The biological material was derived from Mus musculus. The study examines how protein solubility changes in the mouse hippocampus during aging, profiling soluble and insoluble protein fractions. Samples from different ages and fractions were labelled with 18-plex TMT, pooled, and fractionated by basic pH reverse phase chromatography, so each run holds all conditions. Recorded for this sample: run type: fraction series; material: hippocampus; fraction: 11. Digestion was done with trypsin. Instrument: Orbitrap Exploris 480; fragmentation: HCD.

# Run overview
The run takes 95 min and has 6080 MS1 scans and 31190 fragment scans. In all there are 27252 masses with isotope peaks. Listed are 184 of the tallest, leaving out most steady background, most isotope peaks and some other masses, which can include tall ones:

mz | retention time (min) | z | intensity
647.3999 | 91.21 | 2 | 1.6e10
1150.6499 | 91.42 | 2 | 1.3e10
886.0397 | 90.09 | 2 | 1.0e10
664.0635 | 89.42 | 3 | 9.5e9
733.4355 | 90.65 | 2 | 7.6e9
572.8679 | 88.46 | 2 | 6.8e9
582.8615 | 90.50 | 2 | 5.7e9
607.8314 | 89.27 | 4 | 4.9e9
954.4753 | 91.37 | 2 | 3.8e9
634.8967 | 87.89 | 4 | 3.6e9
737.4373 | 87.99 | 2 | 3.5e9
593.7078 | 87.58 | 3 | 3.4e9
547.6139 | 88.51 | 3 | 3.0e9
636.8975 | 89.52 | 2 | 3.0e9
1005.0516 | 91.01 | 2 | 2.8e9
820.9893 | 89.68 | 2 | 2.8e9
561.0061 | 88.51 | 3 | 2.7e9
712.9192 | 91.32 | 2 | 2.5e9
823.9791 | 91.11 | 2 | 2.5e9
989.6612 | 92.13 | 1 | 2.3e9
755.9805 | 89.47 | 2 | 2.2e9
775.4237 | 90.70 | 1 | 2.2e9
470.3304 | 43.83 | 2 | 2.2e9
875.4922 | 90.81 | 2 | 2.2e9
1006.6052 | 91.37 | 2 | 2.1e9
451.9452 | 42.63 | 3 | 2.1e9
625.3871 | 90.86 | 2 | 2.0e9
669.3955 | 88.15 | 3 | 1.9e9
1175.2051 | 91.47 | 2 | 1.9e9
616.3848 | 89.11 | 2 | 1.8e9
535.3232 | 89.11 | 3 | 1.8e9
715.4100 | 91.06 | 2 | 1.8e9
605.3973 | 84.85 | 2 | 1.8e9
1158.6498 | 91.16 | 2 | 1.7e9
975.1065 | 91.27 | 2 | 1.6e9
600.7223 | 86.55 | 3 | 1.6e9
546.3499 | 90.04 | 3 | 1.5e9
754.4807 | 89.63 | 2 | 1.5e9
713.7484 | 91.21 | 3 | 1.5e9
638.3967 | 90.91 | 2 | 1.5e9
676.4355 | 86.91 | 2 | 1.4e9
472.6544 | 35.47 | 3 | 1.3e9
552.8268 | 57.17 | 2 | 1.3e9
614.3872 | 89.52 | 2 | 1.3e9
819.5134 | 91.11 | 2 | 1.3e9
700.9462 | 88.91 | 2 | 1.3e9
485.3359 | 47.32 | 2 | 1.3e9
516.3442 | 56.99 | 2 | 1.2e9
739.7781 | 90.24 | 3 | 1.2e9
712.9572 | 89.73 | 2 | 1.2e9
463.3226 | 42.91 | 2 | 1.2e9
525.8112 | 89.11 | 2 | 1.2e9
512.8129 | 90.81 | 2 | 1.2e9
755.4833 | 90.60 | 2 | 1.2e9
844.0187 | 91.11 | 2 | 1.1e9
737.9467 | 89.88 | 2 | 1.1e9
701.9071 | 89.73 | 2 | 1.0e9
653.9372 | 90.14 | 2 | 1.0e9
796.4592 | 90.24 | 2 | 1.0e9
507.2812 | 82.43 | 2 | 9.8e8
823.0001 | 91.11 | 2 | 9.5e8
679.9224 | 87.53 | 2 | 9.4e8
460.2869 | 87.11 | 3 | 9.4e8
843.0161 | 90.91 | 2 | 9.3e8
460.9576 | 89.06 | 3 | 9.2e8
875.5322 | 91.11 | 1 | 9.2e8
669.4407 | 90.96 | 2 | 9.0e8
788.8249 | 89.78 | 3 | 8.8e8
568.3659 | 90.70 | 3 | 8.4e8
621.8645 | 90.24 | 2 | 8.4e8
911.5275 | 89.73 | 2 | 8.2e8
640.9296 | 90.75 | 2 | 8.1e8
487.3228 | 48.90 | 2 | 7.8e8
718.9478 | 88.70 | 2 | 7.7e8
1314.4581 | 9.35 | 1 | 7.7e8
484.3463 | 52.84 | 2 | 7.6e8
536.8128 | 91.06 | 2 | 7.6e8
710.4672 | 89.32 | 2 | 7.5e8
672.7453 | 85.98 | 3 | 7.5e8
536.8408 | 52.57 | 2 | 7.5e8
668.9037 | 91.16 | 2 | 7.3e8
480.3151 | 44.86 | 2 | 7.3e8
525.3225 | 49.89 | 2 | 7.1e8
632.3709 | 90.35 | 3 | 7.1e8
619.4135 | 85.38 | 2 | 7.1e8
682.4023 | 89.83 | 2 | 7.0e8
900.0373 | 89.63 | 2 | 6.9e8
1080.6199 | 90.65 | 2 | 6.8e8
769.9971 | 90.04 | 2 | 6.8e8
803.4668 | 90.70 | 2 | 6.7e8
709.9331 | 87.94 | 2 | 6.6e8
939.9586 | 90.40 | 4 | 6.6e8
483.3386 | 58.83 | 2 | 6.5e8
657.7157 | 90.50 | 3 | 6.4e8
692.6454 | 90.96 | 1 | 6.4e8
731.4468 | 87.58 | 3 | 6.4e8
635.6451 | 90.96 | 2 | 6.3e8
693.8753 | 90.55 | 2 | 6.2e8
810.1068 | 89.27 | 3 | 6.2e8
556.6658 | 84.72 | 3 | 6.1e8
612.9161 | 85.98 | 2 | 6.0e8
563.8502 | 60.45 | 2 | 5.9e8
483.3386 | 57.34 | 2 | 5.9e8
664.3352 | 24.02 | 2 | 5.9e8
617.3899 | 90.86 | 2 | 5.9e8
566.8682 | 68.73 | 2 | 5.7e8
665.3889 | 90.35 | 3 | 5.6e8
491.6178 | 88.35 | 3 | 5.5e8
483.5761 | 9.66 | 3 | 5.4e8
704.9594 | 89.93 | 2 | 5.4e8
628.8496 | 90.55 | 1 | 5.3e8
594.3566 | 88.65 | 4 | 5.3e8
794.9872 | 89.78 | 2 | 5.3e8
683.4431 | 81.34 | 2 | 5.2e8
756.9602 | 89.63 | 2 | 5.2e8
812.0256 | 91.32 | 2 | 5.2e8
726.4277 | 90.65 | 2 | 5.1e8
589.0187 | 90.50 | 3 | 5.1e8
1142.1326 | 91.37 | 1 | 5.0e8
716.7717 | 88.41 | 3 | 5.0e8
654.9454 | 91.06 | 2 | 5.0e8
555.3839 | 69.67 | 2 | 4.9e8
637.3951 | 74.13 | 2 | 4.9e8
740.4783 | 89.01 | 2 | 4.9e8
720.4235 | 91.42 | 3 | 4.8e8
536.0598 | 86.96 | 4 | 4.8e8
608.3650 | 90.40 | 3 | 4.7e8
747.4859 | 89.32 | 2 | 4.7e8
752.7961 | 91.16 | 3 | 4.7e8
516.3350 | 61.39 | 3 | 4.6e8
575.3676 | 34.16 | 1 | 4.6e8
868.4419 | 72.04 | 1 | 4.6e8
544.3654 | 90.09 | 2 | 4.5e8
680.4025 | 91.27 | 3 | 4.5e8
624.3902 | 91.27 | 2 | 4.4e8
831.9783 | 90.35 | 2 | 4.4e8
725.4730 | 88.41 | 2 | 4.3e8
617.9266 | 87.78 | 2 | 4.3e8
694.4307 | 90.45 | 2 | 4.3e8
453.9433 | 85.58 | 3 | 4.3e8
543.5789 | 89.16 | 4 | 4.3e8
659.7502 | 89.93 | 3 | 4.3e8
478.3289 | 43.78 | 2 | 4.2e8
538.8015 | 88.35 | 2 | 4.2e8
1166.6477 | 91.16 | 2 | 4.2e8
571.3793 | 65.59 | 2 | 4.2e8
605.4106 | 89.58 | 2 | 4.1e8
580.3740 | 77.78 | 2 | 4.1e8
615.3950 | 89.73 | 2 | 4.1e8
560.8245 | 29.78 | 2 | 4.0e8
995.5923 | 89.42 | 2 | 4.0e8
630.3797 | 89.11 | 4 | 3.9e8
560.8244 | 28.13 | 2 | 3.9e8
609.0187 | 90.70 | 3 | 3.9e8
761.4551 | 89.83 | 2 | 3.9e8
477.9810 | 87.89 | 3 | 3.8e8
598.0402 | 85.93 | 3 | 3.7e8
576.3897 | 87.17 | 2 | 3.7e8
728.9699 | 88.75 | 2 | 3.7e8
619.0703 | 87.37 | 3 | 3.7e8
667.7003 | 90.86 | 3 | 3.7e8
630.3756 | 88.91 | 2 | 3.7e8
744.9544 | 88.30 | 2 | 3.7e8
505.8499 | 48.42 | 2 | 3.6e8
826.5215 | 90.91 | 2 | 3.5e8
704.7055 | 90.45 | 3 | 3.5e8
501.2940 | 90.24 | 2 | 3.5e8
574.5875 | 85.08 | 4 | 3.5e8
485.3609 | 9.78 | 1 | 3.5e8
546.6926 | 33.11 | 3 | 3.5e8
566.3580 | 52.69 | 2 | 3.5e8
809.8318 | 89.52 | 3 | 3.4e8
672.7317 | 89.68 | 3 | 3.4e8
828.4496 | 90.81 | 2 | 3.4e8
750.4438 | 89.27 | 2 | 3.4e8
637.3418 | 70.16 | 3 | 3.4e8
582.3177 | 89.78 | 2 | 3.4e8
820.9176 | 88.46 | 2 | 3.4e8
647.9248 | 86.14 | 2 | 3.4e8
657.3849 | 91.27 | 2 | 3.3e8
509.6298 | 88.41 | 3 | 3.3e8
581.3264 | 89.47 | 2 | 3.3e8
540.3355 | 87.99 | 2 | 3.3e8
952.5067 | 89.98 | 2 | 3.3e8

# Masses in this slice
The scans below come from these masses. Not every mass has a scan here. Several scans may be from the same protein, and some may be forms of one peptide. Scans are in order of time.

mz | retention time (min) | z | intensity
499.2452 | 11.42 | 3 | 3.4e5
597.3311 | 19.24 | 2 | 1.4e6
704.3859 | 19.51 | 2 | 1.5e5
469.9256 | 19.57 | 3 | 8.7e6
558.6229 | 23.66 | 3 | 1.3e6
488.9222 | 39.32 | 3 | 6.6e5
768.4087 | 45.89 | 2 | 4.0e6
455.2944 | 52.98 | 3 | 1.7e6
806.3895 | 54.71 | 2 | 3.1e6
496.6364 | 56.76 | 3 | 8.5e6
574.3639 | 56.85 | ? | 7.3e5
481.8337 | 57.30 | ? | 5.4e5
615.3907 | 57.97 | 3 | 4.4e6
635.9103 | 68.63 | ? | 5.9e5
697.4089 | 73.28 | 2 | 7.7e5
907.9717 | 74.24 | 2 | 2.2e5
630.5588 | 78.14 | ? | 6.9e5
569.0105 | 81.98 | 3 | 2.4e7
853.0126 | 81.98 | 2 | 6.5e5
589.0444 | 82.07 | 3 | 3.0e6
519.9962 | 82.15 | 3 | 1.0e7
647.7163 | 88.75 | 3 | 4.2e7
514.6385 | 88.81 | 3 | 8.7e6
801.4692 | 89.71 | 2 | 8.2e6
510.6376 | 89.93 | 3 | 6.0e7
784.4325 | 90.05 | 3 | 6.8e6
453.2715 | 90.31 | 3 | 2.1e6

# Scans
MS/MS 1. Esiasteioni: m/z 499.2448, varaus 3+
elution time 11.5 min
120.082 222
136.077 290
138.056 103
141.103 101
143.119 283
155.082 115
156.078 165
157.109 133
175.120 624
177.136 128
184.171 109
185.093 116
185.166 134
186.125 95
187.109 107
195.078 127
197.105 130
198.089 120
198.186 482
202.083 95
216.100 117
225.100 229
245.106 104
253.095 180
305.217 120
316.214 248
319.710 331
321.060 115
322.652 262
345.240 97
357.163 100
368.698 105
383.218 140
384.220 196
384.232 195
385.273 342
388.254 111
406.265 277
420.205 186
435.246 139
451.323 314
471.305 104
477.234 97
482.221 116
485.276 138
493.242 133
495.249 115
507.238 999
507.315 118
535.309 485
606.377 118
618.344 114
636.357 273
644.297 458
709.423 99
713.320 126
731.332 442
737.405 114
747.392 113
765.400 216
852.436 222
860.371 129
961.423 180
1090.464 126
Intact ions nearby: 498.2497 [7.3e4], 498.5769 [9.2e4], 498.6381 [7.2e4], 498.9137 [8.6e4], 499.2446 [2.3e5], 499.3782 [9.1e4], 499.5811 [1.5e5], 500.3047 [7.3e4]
Peak labels: 175.12: y1; 420.21: y3; 507.24: y4; 644.30: y5; 322.65: y5^2+; 731.33: y6; 860.37: y7; 961.42: y8; 1090.46: y9; 406.27: b1; 535.31: b2; 636.36: b3; 765.40: b4; 852.44: b5; 495.25: b6^2+; 157.11: y1-H2O; 713.32: y6-H2O; 357.16: y6-H2O^2+; 618.34: b3-H2O; 747.39: b4-H2O; 507.32: a2; 737.41: a4; 493.24: prec-H2O^3+; 197.11: int(SH-CO); 202.08: int(SN); 225.10: int(SH); 305.22: tag ion
Proposed peptides: {"[TMTpro]-TETESHSNMR": 0.99}

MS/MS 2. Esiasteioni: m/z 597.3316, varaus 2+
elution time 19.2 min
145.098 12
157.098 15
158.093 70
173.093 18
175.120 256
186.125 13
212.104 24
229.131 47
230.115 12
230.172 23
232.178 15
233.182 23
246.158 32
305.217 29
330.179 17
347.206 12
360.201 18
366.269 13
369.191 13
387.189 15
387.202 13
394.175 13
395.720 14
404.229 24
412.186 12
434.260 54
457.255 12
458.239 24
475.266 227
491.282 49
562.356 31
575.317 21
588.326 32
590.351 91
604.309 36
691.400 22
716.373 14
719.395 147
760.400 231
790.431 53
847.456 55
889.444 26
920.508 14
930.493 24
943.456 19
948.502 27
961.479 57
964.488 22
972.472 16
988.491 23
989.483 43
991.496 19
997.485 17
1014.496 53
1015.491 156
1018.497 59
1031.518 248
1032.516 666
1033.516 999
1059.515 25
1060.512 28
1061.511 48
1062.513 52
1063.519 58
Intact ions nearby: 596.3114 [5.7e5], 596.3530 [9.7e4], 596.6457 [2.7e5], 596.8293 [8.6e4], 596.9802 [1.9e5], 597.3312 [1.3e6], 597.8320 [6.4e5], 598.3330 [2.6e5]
Peak labels: 175.12: y1; 246.16: y2; 347.21: y3; 404.23: y4; 475.27: y5; 604.31: y6; 760.40: y8; 434.26: b1; 491.28: b2; 590.35: b3; 719.40: b4; 790.43: b5; 847.46: b6; 948.50: b7; 158.09: y1-NH3; 229.13: y2-NH3; 330.18: y3-NH3; 387.20: y4-NH3; 457.26: y5-H2O; 458.24: y5-NH3; 930.49: b7-H2O; 562.36: a3; 691.40: a4; 920.51: a7; 588.33: prec-H2O^2+; 212.10: int(AGT-H2O); 230.12: int(AGT); 305.22: tag ion
Proposed peptides: {"[TMTpro]-EGVEAGTAR": 0.99}

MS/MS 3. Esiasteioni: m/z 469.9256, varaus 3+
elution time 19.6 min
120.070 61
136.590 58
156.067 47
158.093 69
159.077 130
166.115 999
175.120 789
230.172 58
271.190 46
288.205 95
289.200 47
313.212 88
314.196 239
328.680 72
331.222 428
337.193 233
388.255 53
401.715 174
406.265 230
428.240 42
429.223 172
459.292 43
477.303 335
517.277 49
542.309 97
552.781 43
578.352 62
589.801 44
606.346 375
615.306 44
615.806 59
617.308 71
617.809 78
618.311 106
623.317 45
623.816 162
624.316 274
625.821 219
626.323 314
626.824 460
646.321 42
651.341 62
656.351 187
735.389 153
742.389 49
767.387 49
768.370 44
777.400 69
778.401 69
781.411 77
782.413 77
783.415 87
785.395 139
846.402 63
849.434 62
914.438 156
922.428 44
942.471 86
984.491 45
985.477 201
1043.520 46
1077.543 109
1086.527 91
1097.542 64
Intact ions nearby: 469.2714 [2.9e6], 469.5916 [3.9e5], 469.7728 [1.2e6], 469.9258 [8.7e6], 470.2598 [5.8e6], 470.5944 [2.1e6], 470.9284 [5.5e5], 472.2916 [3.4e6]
Peak labels: 175.12: y1; 331.22: y2; 166.12: y2^2+; 337.19: y5^2+; 401.72: y6^2+; 406.27: b1; 477.30: b2; 606.35: b3; 735.39: b4; 849.43: b5; 1077.54: b7; 158.09: y1-NH3; 313.21: y2-H2O; 314.20: y2-NH3; 428.24: y3-H2O; 429.22: y3-NH3; 542.31: y4-NH3; 656.35: y5-NH3; 328.68: y5-NH3^2+; 785.40: y6-NH3; 914.44: y7-NH3; 984.49: y8-H2O; 985.48: y8-NH3; 459.29: b2-H2O; 578.35: a3
Proposed peptides: {"[TMTpro]-TAEENLDRR": 0.99}

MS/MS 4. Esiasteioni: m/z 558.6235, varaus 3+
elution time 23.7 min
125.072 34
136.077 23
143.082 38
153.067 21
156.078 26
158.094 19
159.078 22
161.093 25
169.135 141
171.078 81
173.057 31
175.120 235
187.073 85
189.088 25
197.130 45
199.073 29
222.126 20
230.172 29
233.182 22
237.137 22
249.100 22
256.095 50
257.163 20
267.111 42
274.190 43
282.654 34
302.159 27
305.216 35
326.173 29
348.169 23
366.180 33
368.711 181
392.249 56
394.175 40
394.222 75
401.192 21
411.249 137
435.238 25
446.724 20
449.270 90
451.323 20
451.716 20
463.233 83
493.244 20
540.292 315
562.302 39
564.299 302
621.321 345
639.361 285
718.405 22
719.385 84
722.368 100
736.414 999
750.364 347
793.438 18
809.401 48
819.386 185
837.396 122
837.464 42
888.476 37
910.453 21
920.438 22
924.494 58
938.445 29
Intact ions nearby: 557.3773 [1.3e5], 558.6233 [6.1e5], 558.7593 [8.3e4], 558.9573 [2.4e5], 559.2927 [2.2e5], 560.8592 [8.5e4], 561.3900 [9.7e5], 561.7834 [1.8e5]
Peak labels: 175.12: y1; 274.19: y2; 411.25: y3; 540.29: y4; 639.36: y5; 736.41: y6; 368.71: y6^2+; 837.46: y7; 924.49: y8; 392.25: b1; 449.27: b2; 564.30: b3; 621.32: b4; 750.36: b5; 837.40: b6; 938.45: b7; 158.09: y1-NH3; 257.16: y2-NH3; 394.22: y3-NH3; 718.41: y6-H2O; 719.39: y6-NH3; 819.39: b6-H2O; 920.44: b7-H2O; 722.37: a5; 809.40: a6; 910.45: a7; 159.08: int(GE-CO); 161.09: int(ST-CO); 169.14: int(PV-CO); 171.08: int(ST-H2O); 173.06: int(GD); 187.07: int(GE); 189.09: int(ST); 197.13: int(PV); 237.14: int(HV); 249.10: int(EH-H2O); 267.11: int(EH); 326.17: int(PVE); 348.17: int(VEH-H2O); 366.18: int(VEH); 463.23: int(PVEH); 562.30: int(PVEHV); 305.22: tag ion
Proposed peptides: {"[TMTpro]-SGDGESTPVEHVR": 0.99}

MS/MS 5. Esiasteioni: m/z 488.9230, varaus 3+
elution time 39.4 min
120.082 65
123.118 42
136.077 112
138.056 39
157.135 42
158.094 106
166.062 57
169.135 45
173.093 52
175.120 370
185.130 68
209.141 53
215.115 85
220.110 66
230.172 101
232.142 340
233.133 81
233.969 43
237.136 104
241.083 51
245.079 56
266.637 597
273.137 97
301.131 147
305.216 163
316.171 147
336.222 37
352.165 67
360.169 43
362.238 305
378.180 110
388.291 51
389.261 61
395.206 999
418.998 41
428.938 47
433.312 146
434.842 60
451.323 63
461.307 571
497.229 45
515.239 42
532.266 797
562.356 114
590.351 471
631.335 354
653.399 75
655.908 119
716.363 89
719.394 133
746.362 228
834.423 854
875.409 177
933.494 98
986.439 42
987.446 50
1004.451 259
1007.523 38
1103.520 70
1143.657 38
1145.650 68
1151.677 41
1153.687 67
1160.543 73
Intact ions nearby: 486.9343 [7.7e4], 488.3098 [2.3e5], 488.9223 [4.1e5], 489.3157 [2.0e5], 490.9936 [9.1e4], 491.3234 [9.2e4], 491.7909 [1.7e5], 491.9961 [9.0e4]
Peak labels: 175.12: y1; 232.14: y2; 395.21: y3; 532.27: y4; 266.64: y4^2+; 631.34: y5; 316.17: y5^2+; 746.36: y6; 875.41: y7; 1004.45: y8; 1103.52: y9; 362.24: b1; 461.31: b2; 590.35: b3; 719.39: b4; 834.42: b5; 933.49: b6; 158.09: y1-NH3; 215.12: y2-NH3; 378.18: y3-NH3; 515.24: y4-NH3; 986.44: y8-H2O; 433.31: a2; 562.36: a3; 209.14: int(VH-CO); 237.14: int(VH); 245.08: int(ED); 273.14: int(HY-CO); 301.13: int(HY); 352.17: int(DVH); 136.08: imm Y; 305.22: tag ion; 987.45: y8-H2O isotope
Proposed peptides: {"[TMTpro]-GVEEDVHYGR": 0.99}

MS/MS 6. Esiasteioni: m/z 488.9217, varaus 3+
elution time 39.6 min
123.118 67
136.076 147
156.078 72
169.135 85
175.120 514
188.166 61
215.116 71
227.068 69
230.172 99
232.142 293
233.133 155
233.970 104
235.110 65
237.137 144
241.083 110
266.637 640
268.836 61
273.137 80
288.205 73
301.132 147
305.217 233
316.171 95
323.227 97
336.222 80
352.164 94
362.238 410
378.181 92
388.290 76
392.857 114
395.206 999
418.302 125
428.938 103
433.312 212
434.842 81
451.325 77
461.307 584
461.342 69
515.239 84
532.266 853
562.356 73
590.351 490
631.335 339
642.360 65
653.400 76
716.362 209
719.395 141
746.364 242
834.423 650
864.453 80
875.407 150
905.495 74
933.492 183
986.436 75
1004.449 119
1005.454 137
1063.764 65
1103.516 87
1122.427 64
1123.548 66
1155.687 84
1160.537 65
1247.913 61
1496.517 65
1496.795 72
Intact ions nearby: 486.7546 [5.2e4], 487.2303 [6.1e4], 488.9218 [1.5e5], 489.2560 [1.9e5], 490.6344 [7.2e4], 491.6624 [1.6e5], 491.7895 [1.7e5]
The same precursor as scan 5 and at about the same time. Recurring here: that scan's y4, y4^2+, y5, y5^2+, y6, y7, y8 and y9.
Peak labels: 175.12: y1; 232.14: y2; 395.21: y3; 532.27: y4; 266.64: y4^2+; 631.34: y5; 316.17: y5^2+; 746.36: y6; 875.41: y7; 1004.45: y8; 1103.52: y9; 362.24: b1; 461.31: b2; 590.35: b3; 719.40: b4; 834.42: b5; 933.49: b6; 215.12: y2-NH3; 378.18: y3-NH3; 515.24: y4-NH3; 986.44: y8-H2O; 433.31: a2; 562.36: a3; 905.50: a6; 237.14: int(VH); 273.14: int(HY-CO); 301.13: int(HY); 352.16: int(DVH); 136.08: imm Y; 305.22: tag ion; 1005.45: y8 isotope
Proposed peptides: {"[TMTpro]-GVEEDVHYGR": 0.99}

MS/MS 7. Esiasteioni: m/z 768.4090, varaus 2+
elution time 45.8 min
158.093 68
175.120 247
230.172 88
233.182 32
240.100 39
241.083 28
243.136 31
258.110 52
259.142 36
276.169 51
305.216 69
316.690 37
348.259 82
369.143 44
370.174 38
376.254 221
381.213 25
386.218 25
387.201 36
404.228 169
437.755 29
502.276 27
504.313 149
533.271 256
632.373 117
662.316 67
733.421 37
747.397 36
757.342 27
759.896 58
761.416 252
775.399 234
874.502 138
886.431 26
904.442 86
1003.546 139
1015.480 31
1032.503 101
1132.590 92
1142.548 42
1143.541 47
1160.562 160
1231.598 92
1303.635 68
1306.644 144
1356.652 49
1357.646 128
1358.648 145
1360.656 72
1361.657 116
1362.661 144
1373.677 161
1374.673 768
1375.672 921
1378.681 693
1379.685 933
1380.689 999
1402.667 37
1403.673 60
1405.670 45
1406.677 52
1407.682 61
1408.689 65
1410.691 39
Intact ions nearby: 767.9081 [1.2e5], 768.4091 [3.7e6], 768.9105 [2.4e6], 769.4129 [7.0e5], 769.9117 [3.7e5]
Peak labels: 175.12: y1; 276.17: y2; 404.23: y3; 533.27: y4; 662.32: y5; 775.40: y6; 904.44: y7; 1032.50: y8; 1160.56: y9; 376.25: b1; 504.31: b2; 632.37: b3; 761.42: b4; 874.50: b5; 1003.55: b6; 1132.59: b7; 158.09: y1-NH3; 259.14: y2-NH3; 386.22: y3-H2O; 387.20: y3-NH3; 886.43: y7-H2O; 1015.48: y8-NH3; 1142.55: y9-H2O; 1143.54: y9-NH3; 348.26: a1; 733.42: a4; 759.90: prec-NH3^2+; 305.22: tag ion
Proposed peptides: {"[TMTpro]-AQQELEEQTR": 0.99}

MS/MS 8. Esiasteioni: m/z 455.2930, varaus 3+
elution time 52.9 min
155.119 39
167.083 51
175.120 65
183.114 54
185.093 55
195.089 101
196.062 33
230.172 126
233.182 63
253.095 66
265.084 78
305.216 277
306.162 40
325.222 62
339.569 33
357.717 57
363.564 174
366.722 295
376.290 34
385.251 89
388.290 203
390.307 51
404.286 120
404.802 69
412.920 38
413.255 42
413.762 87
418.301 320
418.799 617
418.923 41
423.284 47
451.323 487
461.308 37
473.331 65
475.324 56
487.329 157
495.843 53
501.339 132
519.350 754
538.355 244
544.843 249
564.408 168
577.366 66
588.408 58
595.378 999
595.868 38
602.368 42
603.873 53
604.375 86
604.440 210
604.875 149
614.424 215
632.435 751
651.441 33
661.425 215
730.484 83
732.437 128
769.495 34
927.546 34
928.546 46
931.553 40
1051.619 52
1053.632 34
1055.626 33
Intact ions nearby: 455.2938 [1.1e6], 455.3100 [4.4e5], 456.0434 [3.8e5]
Peak labels: 451.32: y1; 538.36: y2; 595.38: y3; 732.44: y4; 366.72: y4^2+; 418.30: b1; 519.35: b2; 632.44: b3; 769.50: b4; 385.25: b4^2+; 413.76: b5^2+; 577.37: y3-H2O; 357.72: y4-H2O^2+; 501.34: b2-H2O; 614.42: b3-H2O; 390.31: a1; 604.44: a3; 195.09: int(HG); 305.22: tag ion
Proposed peptides: {"[TMTpro]-LTLHGSK[TMTpro]": 0.99}

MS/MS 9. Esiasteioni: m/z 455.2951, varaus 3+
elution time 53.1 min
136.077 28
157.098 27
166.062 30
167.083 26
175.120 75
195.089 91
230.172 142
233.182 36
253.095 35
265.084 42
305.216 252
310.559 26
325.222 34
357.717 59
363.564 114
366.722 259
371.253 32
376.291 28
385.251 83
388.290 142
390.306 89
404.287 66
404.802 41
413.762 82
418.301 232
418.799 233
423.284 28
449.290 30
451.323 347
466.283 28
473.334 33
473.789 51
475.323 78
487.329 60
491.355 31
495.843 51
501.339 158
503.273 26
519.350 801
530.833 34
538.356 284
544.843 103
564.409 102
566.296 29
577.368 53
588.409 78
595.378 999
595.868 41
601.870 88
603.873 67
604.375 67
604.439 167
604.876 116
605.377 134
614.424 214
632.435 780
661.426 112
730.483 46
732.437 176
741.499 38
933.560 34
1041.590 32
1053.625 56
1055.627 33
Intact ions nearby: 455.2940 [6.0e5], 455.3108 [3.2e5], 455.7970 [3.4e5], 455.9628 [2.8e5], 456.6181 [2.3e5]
Same precursor as scan 8 and at about the same time. The peaks in common include scan 8's b3, b4^2+, b5^2+, y1, y2, y3, y4 and y4^2+.
Peak labels: 451.32: y1; 538.36: y2; 595.38: y3; 732.44: y4; 366.72: y4^2+; 473.79: y6^2+; 418.30: b1; 519.35: b2; 632.44: b3; 385.25: b4^2+; 413.76: b5^2+; 577.37: y3-H2O; 357.72: y4-H2O^2+; 501.34: b2-H2O; 614.42: b3-H2O; 390.31: a1; 491.36: a2; 604.44: a3; 449.29: prec-H2O^3+; 195.09: int(HG); 305.22: tag ion
Proposed peptides: {"[TMTpro]-LTLHGSK[TMTpro]": 0.99}

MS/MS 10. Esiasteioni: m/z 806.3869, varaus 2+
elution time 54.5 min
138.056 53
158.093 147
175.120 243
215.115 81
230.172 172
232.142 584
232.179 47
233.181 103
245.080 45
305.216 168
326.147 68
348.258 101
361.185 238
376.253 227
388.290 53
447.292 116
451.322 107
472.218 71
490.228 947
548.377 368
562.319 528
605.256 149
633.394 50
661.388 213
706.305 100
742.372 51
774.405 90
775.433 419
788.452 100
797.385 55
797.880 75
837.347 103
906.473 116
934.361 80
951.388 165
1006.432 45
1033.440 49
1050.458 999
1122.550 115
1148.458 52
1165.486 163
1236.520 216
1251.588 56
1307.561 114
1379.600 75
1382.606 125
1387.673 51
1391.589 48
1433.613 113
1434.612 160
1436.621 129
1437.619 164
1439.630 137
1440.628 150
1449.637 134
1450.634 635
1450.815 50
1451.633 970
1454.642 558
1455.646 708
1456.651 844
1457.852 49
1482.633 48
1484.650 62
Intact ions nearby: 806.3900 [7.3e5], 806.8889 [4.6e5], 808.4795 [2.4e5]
Peak labels: 175.12: y1; 232.14: y2; 361.19: y3; 490.23: y4; 605.26: y5; 706.31: y6; 837.35: y7; 951.39: y8; 1050.46: y9; 1165.49: y10; 1236.52: y11; 376.25: b1; 447.29: b2; 562.32: b3; 661.39: b4; 775.43: b5; 906.47: b6; 1122.55: b8; 1251.59: b9; 158.09: y1-NH3; 215.12: y2-NH3; 472.22: y4-H2O; 934.36: y8-NH3; 1033.44: y9-NH3; 1148.46: y10-NH3; 348.26: a1; 633.39: a4; 797.39: prec-H2O^2+; 797.88: prec-NH3^2+; 245.08: int(DE); 305.22: tag ion
Proposed peptides: {"[TMTpro]-AADVNMTDEEGR": 0.99}

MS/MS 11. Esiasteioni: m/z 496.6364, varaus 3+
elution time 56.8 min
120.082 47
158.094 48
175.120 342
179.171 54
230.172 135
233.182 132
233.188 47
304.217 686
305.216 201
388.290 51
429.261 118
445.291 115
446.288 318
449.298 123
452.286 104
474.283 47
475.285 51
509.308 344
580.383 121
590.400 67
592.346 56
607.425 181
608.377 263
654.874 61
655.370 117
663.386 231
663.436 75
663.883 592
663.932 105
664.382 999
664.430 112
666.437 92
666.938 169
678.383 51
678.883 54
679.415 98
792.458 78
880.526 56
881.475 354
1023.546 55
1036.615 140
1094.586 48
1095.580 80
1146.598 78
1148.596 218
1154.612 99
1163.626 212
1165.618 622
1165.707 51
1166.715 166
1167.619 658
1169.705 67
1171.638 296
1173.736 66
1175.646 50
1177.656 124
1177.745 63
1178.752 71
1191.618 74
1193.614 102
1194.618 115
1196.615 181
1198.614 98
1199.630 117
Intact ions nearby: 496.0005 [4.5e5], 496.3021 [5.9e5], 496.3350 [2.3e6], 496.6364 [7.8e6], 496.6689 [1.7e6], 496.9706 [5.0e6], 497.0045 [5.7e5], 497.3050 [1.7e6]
Peak labels: 175.12: y1; 607.43: y2; 304.22: y2^2+; 880.53: y5; 1036.62: y7; 452.29: b1; 509.31: b2; 608.38: b3; 679.42: b4; 881.48: b6; 158.09: y1-NH3; 590.40: y2-NH3; 792.46: y4-NH3; 580.38: a3; 120.08: imm F; 305.22: tag ion
Proposed peptides: {"[TMTpro]-FGVASDK[TMTpro]R": 0.98}

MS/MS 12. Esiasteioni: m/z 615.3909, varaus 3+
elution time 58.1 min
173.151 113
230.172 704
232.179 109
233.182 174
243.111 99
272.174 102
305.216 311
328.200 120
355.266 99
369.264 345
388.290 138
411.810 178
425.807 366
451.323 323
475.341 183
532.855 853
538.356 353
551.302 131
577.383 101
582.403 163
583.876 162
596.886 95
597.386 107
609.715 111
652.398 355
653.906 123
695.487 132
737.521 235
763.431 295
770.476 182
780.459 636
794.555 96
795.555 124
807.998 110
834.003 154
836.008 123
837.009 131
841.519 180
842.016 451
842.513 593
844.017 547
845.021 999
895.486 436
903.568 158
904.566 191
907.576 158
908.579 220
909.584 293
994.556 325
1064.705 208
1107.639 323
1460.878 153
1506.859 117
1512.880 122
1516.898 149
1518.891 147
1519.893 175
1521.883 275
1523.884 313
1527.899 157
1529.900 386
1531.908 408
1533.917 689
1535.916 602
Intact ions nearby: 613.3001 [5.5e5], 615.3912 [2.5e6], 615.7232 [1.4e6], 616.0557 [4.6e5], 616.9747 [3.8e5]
Peak labels: 451.32: y1; 538.36: y2; 652.40: y3; 780.46: y4; 895.49: y5; 994.56: y6; 1107.64: y7; 737.52: b1; 369.26: b1^2+; 425.81: b2^2+; 475.34: b3^2+; 1064.71: b4; 532.86: b4^2+; 596.89: b5^2+; 653.91: b6^2+; 763.43: y4-NH3; 609.72: prec-NH3^3+; 305.22: tag ion; 597.39: b5^2+ isotope
Proposed peptides: {"[TMTpro]-K[TMTpro]IVDQNSK[TMTpro]": 0.99}

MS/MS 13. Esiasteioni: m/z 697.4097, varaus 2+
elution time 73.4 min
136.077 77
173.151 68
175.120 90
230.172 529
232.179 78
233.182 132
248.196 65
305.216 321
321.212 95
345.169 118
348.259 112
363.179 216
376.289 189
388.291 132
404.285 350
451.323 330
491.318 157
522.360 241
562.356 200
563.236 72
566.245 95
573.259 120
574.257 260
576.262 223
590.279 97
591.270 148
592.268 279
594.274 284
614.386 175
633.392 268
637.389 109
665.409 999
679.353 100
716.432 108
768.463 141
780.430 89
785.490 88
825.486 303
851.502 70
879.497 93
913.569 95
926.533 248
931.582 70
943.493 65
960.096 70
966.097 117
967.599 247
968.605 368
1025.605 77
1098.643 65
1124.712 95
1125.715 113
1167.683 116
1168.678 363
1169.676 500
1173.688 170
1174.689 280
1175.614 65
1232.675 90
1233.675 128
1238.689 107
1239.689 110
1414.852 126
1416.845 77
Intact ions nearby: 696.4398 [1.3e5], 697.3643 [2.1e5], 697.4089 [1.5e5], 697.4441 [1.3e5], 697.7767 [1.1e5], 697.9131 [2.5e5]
Peak labels: 451.32: y1; 614.39: y2; 404.29: b1; 491.32: b2; 562.36: b3; 633.39: b4; 780.43: b5; 943.49: b6; 768.46: y4-CH4SO; 926.53: y6-CH4SO; 716.43: b5-CH4SO; 879.50: b6-CH4SO; 376.29: a1; 665.41: prec-CH4SO^2+; 136.08: imm Y; 305.22: tag ion
Proposed peptides: {"[TMTpro]-VSAAM[Oxidation]YK[TMTpro]": 0.99}

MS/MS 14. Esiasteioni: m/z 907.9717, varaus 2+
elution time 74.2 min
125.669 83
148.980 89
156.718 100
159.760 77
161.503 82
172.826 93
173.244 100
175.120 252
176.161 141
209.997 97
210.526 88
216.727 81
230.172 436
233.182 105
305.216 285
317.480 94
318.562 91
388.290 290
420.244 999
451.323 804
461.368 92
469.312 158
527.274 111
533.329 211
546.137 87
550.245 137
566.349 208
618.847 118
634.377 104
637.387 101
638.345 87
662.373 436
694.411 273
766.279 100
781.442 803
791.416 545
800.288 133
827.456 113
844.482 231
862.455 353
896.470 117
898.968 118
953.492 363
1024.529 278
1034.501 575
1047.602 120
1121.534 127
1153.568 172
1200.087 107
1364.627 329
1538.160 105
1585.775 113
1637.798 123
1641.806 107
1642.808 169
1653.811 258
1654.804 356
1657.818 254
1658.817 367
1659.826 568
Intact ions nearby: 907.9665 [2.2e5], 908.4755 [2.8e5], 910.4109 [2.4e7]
Peak labels: 451.32: y1; 566.35: y2; 637.39: y3; 694.41: y4; 781.44: y5; 896.47: y6; 953.49: y7; 1024.53: y8; 1153.57: y9; 420.24: b1; 533.33: b2; 662.37: b3; 791.42: b4; 862.46: b5; 1034.50: b7; 1121.53: b8; 1364.63: b11; 634.38: a3; 898.97: prec-H2O^2+; 305.22: tag ion
Proposed peptides: {"[TMTpro]-DLEEAGDSGADK[TMTpro]": 0.99}

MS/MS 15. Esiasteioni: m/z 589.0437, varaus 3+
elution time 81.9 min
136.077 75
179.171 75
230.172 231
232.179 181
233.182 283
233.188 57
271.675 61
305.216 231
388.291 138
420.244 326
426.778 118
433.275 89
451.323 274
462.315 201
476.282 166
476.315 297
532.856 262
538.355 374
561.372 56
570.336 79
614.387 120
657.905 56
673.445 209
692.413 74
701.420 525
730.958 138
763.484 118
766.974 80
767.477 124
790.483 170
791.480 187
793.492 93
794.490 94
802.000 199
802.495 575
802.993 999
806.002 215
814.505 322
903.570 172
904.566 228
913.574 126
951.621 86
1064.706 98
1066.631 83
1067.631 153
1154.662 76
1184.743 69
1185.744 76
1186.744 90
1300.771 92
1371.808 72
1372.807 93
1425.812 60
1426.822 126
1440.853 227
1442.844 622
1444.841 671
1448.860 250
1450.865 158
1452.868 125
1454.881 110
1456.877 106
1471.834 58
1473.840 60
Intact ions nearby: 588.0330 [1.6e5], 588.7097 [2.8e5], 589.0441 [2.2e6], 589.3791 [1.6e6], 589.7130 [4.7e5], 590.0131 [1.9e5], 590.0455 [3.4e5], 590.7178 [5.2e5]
Peak labels: 451.32: y1; 538.36: y2; 701.42: y3; 814.51: y4; 913.57: y5; 673.45: y6^2+; 420.24: b1; 426.78: b2^2+; 951.62: b3; 476.32: b3^2+; 1064.71: b4; 532.86: b4^2+; 614.39: b5^2+; 657.91: b6^2+; 136.08: imm Y; 305.22: tag ion
Proposed peptides: {"[TMTpro]-DK[TMTpro]VIYSK[TMTpro]": 0.99}

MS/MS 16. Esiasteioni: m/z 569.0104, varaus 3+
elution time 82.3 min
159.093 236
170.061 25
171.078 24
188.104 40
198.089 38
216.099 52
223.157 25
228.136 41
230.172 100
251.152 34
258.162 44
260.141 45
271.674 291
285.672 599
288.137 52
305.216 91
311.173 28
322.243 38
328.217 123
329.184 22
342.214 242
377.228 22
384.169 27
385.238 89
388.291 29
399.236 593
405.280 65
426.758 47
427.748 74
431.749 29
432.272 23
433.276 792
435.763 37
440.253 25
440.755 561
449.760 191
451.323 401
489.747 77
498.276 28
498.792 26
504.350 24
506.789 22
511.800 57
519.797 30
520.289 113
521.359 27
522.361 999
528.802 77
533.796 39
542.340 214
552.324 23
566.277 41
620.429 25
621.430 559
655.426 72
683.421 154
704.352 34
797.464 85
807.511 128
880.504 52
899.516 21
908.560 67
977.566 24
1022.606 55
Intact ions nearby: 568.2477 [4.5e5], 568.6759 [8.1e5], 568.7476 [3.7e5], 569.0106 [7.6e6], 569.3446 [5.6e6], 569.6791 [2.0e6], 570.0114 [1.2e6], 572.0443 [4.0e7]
Peak labels: 451.32: y1; 522.36: y2; 621.43: y3; 807.51: y4; 908.56: y5; 1022.61: y6; 511.80: y6^2+; 433.28: b1; 285.67: b2^2+; 683.42: b3; 342.21: b3^2+; 797.46: b4; 399.24: b4^2+; 449.76: b5^2+; 504.35: y2-H2O; 552.32: b2-H2O; 880.50: b5-H2O; 440.76: b5-H2O^2+; 533.80: b6-H2O^2+; 405.28: a1; 542.34: a2; 655.43: a3; 188.10: int(NT-CO); 198.09: int(NT-H2O); 216.10: int(NT); 223.16: int(HI-CO); 228.14: int(IN); 251.15: int(HI); 260.14: int(TW-CO); 288.14: int(TW); 311.17: int(INT-H2O); 329.18: int(INT); 159.09: imm W; 305.22: tag ion
Proposed peptides: {"[TMTpro]-QHINTWVAK[TMTpro]": 0.99}

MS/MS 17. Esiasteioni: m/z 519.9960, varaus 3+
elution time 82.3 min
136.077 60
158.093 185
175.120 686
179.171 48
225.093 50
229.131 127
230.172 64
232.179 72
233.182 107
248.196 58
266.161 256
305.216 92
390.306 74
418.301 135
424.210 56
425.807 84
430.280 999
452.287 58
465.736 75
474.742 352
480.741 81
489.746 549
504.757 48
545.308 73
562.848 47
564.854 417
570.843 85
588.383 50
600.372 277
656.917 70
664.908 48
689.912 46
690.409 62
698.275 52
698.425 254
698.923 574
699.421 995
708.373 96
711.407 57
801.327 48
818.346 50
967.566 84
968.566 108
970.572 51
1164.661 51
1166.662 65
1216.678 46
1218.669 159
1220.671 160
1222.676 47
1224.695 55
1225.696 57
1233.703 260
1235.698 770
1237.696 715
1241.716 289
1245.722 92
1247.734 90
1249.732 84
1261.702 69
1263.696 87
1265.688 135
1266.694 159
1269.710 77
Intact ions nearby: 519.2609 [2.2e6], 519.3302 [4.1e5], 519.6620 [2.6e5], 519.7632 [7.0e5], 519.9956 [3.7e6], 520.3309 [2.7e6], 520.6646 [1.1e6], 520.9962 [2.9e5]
Peak labels: 175.12: y1; 430.28: y4; 545.31: y5; 708.37: y6; 570.84: y7^2+; 418.30: b1; 425.81: b2^2+; 564.85: b4^2+; 600.37: b5^2+; 656.92: b6^2+; 158.09: y1-NH3; 229.13: y2-NH3; 390.31: a1; 711.41: int(K[TMTpro]YD); 136.08: imm Y; 305.22: tag ion
Proposed peptides: {"[TMTpro]-IK[TMTpro]YDAIAR": 0.99}

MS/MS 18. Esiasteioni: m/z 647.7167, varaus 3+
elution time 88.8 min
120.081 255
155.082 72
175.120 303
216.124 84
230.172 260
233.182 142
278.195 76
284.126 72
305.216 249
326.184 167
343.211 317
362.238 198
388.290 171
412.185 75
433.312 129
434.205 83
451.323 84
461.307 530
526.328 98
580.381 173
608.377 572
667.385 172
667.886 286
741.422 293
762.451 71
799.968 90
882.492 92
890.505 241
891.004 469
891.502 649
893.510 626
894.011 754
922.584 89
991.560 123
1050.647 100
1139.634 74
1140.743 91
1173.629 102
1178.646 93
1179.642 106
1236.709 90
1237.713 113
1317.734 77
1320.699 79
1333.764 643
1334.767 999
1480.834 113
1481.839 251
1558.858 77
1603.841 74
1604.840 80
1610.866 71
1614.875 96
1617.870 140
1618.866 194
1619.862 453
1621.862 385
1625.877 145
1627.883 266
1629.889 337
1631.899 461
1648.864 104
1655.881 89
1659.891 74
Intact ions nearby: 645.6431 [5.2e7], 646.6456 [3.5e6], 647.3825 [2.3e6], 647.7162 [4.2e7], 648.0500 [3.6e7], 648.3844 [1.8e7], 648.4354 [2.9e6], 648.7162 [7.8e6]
Peak labels: 175.12: y1; 343.21: y3; 922.58: y5; 1050.65: y6; 1236.71: y8; 1333.76: y9; 667.39: y9^2+; 1480.83: y10; 362.24: b1; 461.31: b2; 608.38: b3; 762.45: b5; 891.50: b6; 799.97: b9^2+; 326.18: y3-NH3; 433.31: a2; 580.38: a3; 284.13: int(PGE); 412.19: int(PGEQ); 991.56: int(PGEQFK[TMTpro]); 120.08: imm F; 305.22: tag ion; 1237.71: y8 isotope; 1334.77: y9 isotope
Proposed peptides: {"[TMTpro]-GVFPGEQFK[TMTpro]PAR": 0.99}

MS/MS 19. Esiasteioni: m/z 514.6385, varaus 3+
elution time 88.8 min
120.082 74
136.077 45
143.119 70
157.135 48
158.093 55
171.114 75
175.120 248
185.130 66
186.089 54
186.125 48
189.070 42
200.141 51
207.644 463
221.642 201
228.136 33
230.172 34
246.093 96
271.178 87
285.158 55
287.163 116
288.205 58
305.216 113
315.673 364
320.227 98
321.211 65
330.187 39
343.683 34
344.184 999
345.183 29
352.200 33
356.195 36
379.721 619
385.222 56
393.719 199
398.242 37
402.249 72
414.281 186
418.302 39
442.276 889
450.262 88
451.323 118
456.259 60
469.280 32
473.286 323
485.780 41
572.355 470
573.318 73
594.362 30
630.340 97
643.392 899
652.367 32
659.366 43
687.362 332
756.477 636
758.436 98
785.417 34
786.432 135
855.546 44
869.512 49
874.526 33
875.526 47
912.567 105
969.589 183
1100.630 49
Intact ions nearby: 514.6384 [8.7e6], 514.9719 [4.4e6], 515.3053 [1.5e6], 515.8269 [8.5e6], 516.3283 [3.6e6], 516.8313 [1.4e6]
Peak labels: 175.12: y1; 288.21: y2; 402.25: y3; 473.29: y4; 572.36: y5; 643.39: y6; 756.48: y7; 855.55: y8; 912.57: y9; 969.59: y10; 1100.63: y11; 442.28: b1; 221.64: b1^2+; 573.32: b2; 287.16: b2^2+; 630.34: b3; 315.67: b3^2+; 687.36: b4; 344.18: b4^2+; 786.43: b5; 393.72: b5^2+; 450.26: b6^2+; 485.78: b7^2+; 158.09: y1-NH3; 271.18: y2-NH3; 385.22: y3-NH3; 456.26: y4-NH3; 414.28: a1; 659.37: a4; 758.44: a5; 143.12: int(AV-CO); 157.14: int(LA-CO); 171.11: int(AV); 185.13: int(LA); 186.09: int(AN); 189.07: int(MG); 200.14: int(NI-CO); 228.14: int(NI); 246.09: int(MGG); 285.16: int(VAN); 356.20: int(AVAN); 398.24: int(VANI); 305.22: tag ion
Proposed peptides: {"[TMTpro]-HMGGVLAVANIR": 0.99}

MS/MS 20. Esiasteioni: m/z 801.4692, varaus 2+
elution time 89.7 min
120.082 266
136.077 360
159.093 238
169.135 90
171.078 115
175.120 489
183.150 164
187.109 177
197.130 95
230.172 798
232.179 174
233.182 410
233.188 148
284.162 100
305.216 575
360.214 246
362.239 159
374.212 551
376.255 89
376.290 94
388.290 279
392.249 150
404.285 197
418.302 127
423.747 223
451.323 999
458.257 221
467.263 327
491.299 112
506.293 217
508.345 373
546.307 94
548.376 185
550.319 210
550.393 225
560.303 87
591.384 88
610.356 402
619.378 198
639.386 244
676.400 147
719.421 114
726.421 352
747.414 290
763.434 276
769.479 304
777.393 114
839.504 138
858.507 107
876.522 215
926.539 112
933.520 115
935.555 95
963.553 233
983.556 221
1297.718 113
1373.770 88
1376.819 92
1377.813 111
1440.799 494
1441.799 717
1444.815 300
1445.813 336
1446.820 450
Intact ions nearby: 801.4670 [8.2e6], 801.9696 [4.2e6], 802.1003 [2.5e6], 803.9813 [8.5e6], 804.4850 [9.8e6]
Peak labels: 451.32: y1; 508.35: y2; 639.39: y3; 726.42: y4; 839.50: y5; 926.54: y6; 983.56: y7; 362.24: b1; 506.29: b3; 619.38: b4; 676.40: b5; 763.43: b6; 876.52: b7; 963.55: b8; 858.51: b7-H2O; 591.38: a4; 935.56: a8; 305.22: tag ion
Proposed peptides: {"[TMTpro]-GGSLGSLSMGK[TMTpro]": 0.99}

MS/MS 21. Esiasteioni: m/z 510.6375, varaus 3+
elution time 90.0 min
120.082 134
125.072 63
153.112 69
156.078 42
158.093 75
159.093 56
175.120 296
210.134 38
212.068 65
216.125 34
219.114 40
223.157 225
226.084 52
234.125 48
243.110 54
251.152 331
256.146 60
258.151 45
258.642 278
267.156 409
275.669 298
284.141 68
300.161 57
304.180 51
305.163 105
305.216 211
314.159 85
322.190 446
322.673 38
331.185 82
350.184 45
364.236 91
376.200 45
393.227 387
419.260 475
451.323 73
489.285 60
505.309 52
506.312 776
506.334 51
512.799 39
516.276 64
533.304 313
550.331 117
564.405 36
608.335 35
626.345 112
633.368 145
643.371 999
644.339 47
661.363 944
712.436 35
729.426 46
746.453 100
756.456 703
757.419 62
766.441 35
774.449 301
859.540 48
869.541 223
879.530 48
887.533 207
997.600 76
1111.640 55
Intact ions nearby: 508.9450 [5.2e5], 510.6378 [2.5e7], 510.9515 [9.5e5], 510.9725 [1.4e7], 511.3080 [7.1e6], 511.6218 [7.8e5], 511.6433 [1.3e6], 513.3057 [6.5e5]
Peak labels: 175.12: y1; 322.19: y2; 393.23: y3; 506.31: y4; 643.37: y5; 756.46: y6; 869.54: y7; 997.60: y8; 1111.64: y9; 419.26: b1; 533.30: b2; 661.36: b3; 774.45: b4; 887.53: b5; 512.80: b6^2+; 158.09: y1-NH3; 304.18: y2-H2O; 305.16: y2-NH3; 376.20: y3-NH3; 489.29: y4-NH3; 626.35: y5-NH3; 516.28: b2-NH3; 644.34: b3-NH3; 757.42: b4-NH3; 505.31: a2; 633.37: a3; 746.45: a4; 859.54: a5; 219.11: int(AF); 223.16: int(LH-CO); 243.11: int(NQ); 251.15: int(LH); 364.24: int(LLH); 120.08: imm F; 305.22: tag ion
Proposed peptides: {"[TMTpro]-NNQLLHLAFR": 0.99}

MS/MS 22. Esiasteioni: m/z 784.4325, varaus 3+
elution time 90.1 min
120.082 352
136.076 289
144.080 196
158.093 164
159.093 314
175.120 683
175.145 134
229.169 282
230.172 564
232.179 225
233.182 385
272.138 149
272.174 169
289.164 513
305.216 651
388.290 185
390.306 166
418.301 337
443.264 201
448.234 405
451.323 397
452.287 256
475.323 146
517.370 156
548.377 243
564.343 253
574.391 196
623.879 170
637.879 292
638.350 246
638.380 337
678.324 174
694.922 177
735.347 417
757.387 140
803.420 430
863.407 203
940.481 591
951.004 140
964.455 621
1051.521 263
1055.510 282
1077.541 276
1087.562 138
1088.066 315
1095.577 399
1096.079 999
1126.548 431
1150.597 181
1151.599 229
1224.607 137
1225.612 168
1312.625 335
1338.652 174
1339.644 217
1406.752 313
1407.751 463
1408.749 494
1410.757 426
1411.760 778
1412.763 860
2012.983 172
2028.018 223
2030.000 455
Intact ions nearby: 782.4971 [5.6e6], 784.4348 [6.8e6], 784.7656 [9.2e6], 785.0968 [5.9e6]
Peak labels: 175.12: y1; 289.16: y2; 678.32: y5; 735.35: y6; 863.41: y7; 964.46: y8; 1077.54: y9; 1224.61: y10; 1338.65: y11; 452.29: b1; 564.34: b4^2+; 637.88: b5^2+; 158.09: y1-NH3; 272.14: y2-NH3; 120.08: imm F; 136.08: imm Y; 305.22: tag ion; 638.38: b5^2+ isotope; 1225.61: y10 isotope; 1339.64: y11 isotope
Proposed peptides: {"[TMTpro]-FEK[TMTpro]NFITQGPYENR": 0.99}

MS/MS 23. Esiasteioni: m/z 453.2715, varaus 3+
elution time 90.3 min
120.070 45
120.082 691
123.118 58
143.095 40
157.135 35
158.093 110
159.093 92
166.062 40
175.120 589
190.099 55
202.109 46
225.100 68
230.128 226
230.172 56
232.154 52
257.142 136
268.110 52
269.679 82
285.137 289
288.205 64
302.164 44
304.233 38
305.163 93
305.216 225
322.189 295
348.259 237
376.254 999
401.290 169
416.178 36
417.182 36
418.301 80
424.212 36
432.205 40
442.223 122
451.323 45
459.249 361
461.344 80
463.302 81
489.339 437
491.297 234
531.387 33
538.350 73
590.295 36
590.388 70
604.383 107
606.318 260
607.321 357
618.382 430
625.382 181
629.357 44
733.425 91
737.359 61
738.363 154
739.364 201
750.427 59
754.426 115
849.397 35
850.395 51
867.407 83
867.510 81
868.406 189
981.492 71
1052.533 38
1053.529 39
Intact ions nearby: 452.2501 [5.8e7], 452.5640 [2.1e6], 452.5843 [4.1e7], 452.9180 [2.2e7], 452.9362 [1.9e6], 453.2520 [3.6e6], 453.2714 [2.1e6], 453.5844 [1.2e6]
Peak labels: 175.12: y1; 288.21: y2; 401.29: y3; 538.35: y4; 269.68: y4^2+; 625.38: y5; 754.43: y6; 867.51: y7; 491.30: b1; 604.38: b2; 733.43: b3; 158.09: y1-NH3; 463.30: a1; 159.09: imm W; 305.22: tag ion
Proposed peptides: {"[TMTpro]-WLESHLLR": 0.99}

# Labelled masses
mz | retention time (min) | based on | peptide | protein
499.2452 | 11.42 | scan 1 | [TMTpro]-TETESHSNMR | Pcm1
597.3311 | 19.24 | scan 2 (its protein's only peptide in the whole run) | [TMTpro]-EGVEAGTAR | Synm (rests on one peptide)
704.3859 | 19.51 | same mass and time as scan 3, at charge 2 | [TMTpro]-TAEENLDRR | Gpd2
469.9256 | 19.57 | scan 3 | [TMTpro]-TAEENLDRR | Gpd2
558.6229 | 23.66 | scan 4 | [TMTpro]-SGDGESTPVEHVR | Cyfip1
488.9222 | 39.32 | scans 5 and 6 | [TMTpro]-GVEEDVHYGR | Itpkb
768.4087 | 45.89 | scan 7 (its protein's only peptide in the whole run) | [TMTpro]-AQQELEEQTR | Msn (rests on one peptide)
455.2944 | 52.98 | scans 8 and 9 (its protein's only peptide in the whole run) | [TMTpro]-LTLHGSK[TMTpro] | Plxnb1 (rests on one peptide)
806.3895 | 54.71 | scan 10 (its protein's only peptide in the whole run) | [TMTpro]-AADVNMTDEEGR | Acbd6 (rests on one peptide)
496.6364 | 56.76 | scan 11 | [TMTpro]-FGVASDK[TMTpro]R | Pcm1
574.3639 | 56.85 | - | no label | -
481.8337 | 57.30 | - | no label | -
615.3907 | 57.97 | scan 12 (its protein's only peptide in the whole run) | [TMTpro]-K[TMTpro]IVDQNSK[TMTpro] | Cpe (rests on one peptide)
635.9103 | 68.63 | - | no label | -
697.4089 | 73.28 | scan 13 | [TMTpro]-VSAAM[Oxidation]YK[TMTpro] | Cyfip1
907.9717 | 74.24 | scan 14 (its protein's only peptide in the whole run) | [TMTpro]-DLEEAGDSGADK[TMTpro] | Gbf1 (rests on one peptide)
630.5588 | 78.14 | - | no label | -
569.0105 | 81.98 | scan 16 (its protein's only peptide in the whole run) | [TMTpro]-QHINTWVAK[TMTpro] | Serpinb6 (rests on one peptide)
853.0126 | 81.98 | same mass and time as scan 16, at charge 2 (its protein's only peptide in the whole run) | [TMTpro]-QHINTWVAK[TMTpro] | Serpinb6 (rests on one peptide)
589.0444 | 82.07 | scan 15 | [TMTpro]-DK[TMTpro]VIYSK[TMTpro] | Snw1
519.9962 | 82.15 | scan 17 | [TMTpro]-IK[TMTpro]YDAIAR | Snw1
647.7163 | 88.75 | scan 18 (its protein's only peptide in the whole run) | [TMTpro]-GVFPGEQFK[TMTpro]PAR | Agpat3 (rests on one peptide)
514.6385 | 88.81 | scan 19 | [TMTpro]-HMGGVLAVANIR | Prep
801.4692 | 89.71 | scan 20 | [TMTpro]-GGSLGSLSMGK[TMTpro] | Ccdc136
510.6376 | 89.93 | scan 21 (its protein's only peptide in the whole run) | [TMTpro]-NNQLLHLAFR | Rogdi (rests on one peptide)
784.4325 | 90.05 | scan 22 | [TMTpro]-FEK[TMTpro]NFITQGPYENR | Atp6v1b2 (or a close relative)
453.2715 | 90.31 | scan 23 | [TMTpro]-WLESHLLR | Ccdc136

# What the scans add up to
- Scans 1 and 11: 2 peptides of Pericentriolar material 1 protein (Pcm1, Q9R0L6). These scans cover residues 52-59 and 1530-1539 of its 2025 residues.
- Scans 4 and 13: 2 peptides of Cytoplasmic FMR1-interacting protein 1 (Cyfip1, Q7TMB8). These scans cover residues 772-778 and 1228-1240 of its 1253 residues.
- Scans 15 and 17: 2 peptides of SNW domain-containing protein 1 (Snw1, Q9CSN1). These scans cover residues 96-103 and 109-115 of its 536 residues.
- Scans 20 and 23: 2 peptides of Coiled-coil domain-containing protein 136 (Ccdc136, Q3TVA9). These scans cover residues 35-45 and 266-273 of its 1136 residues.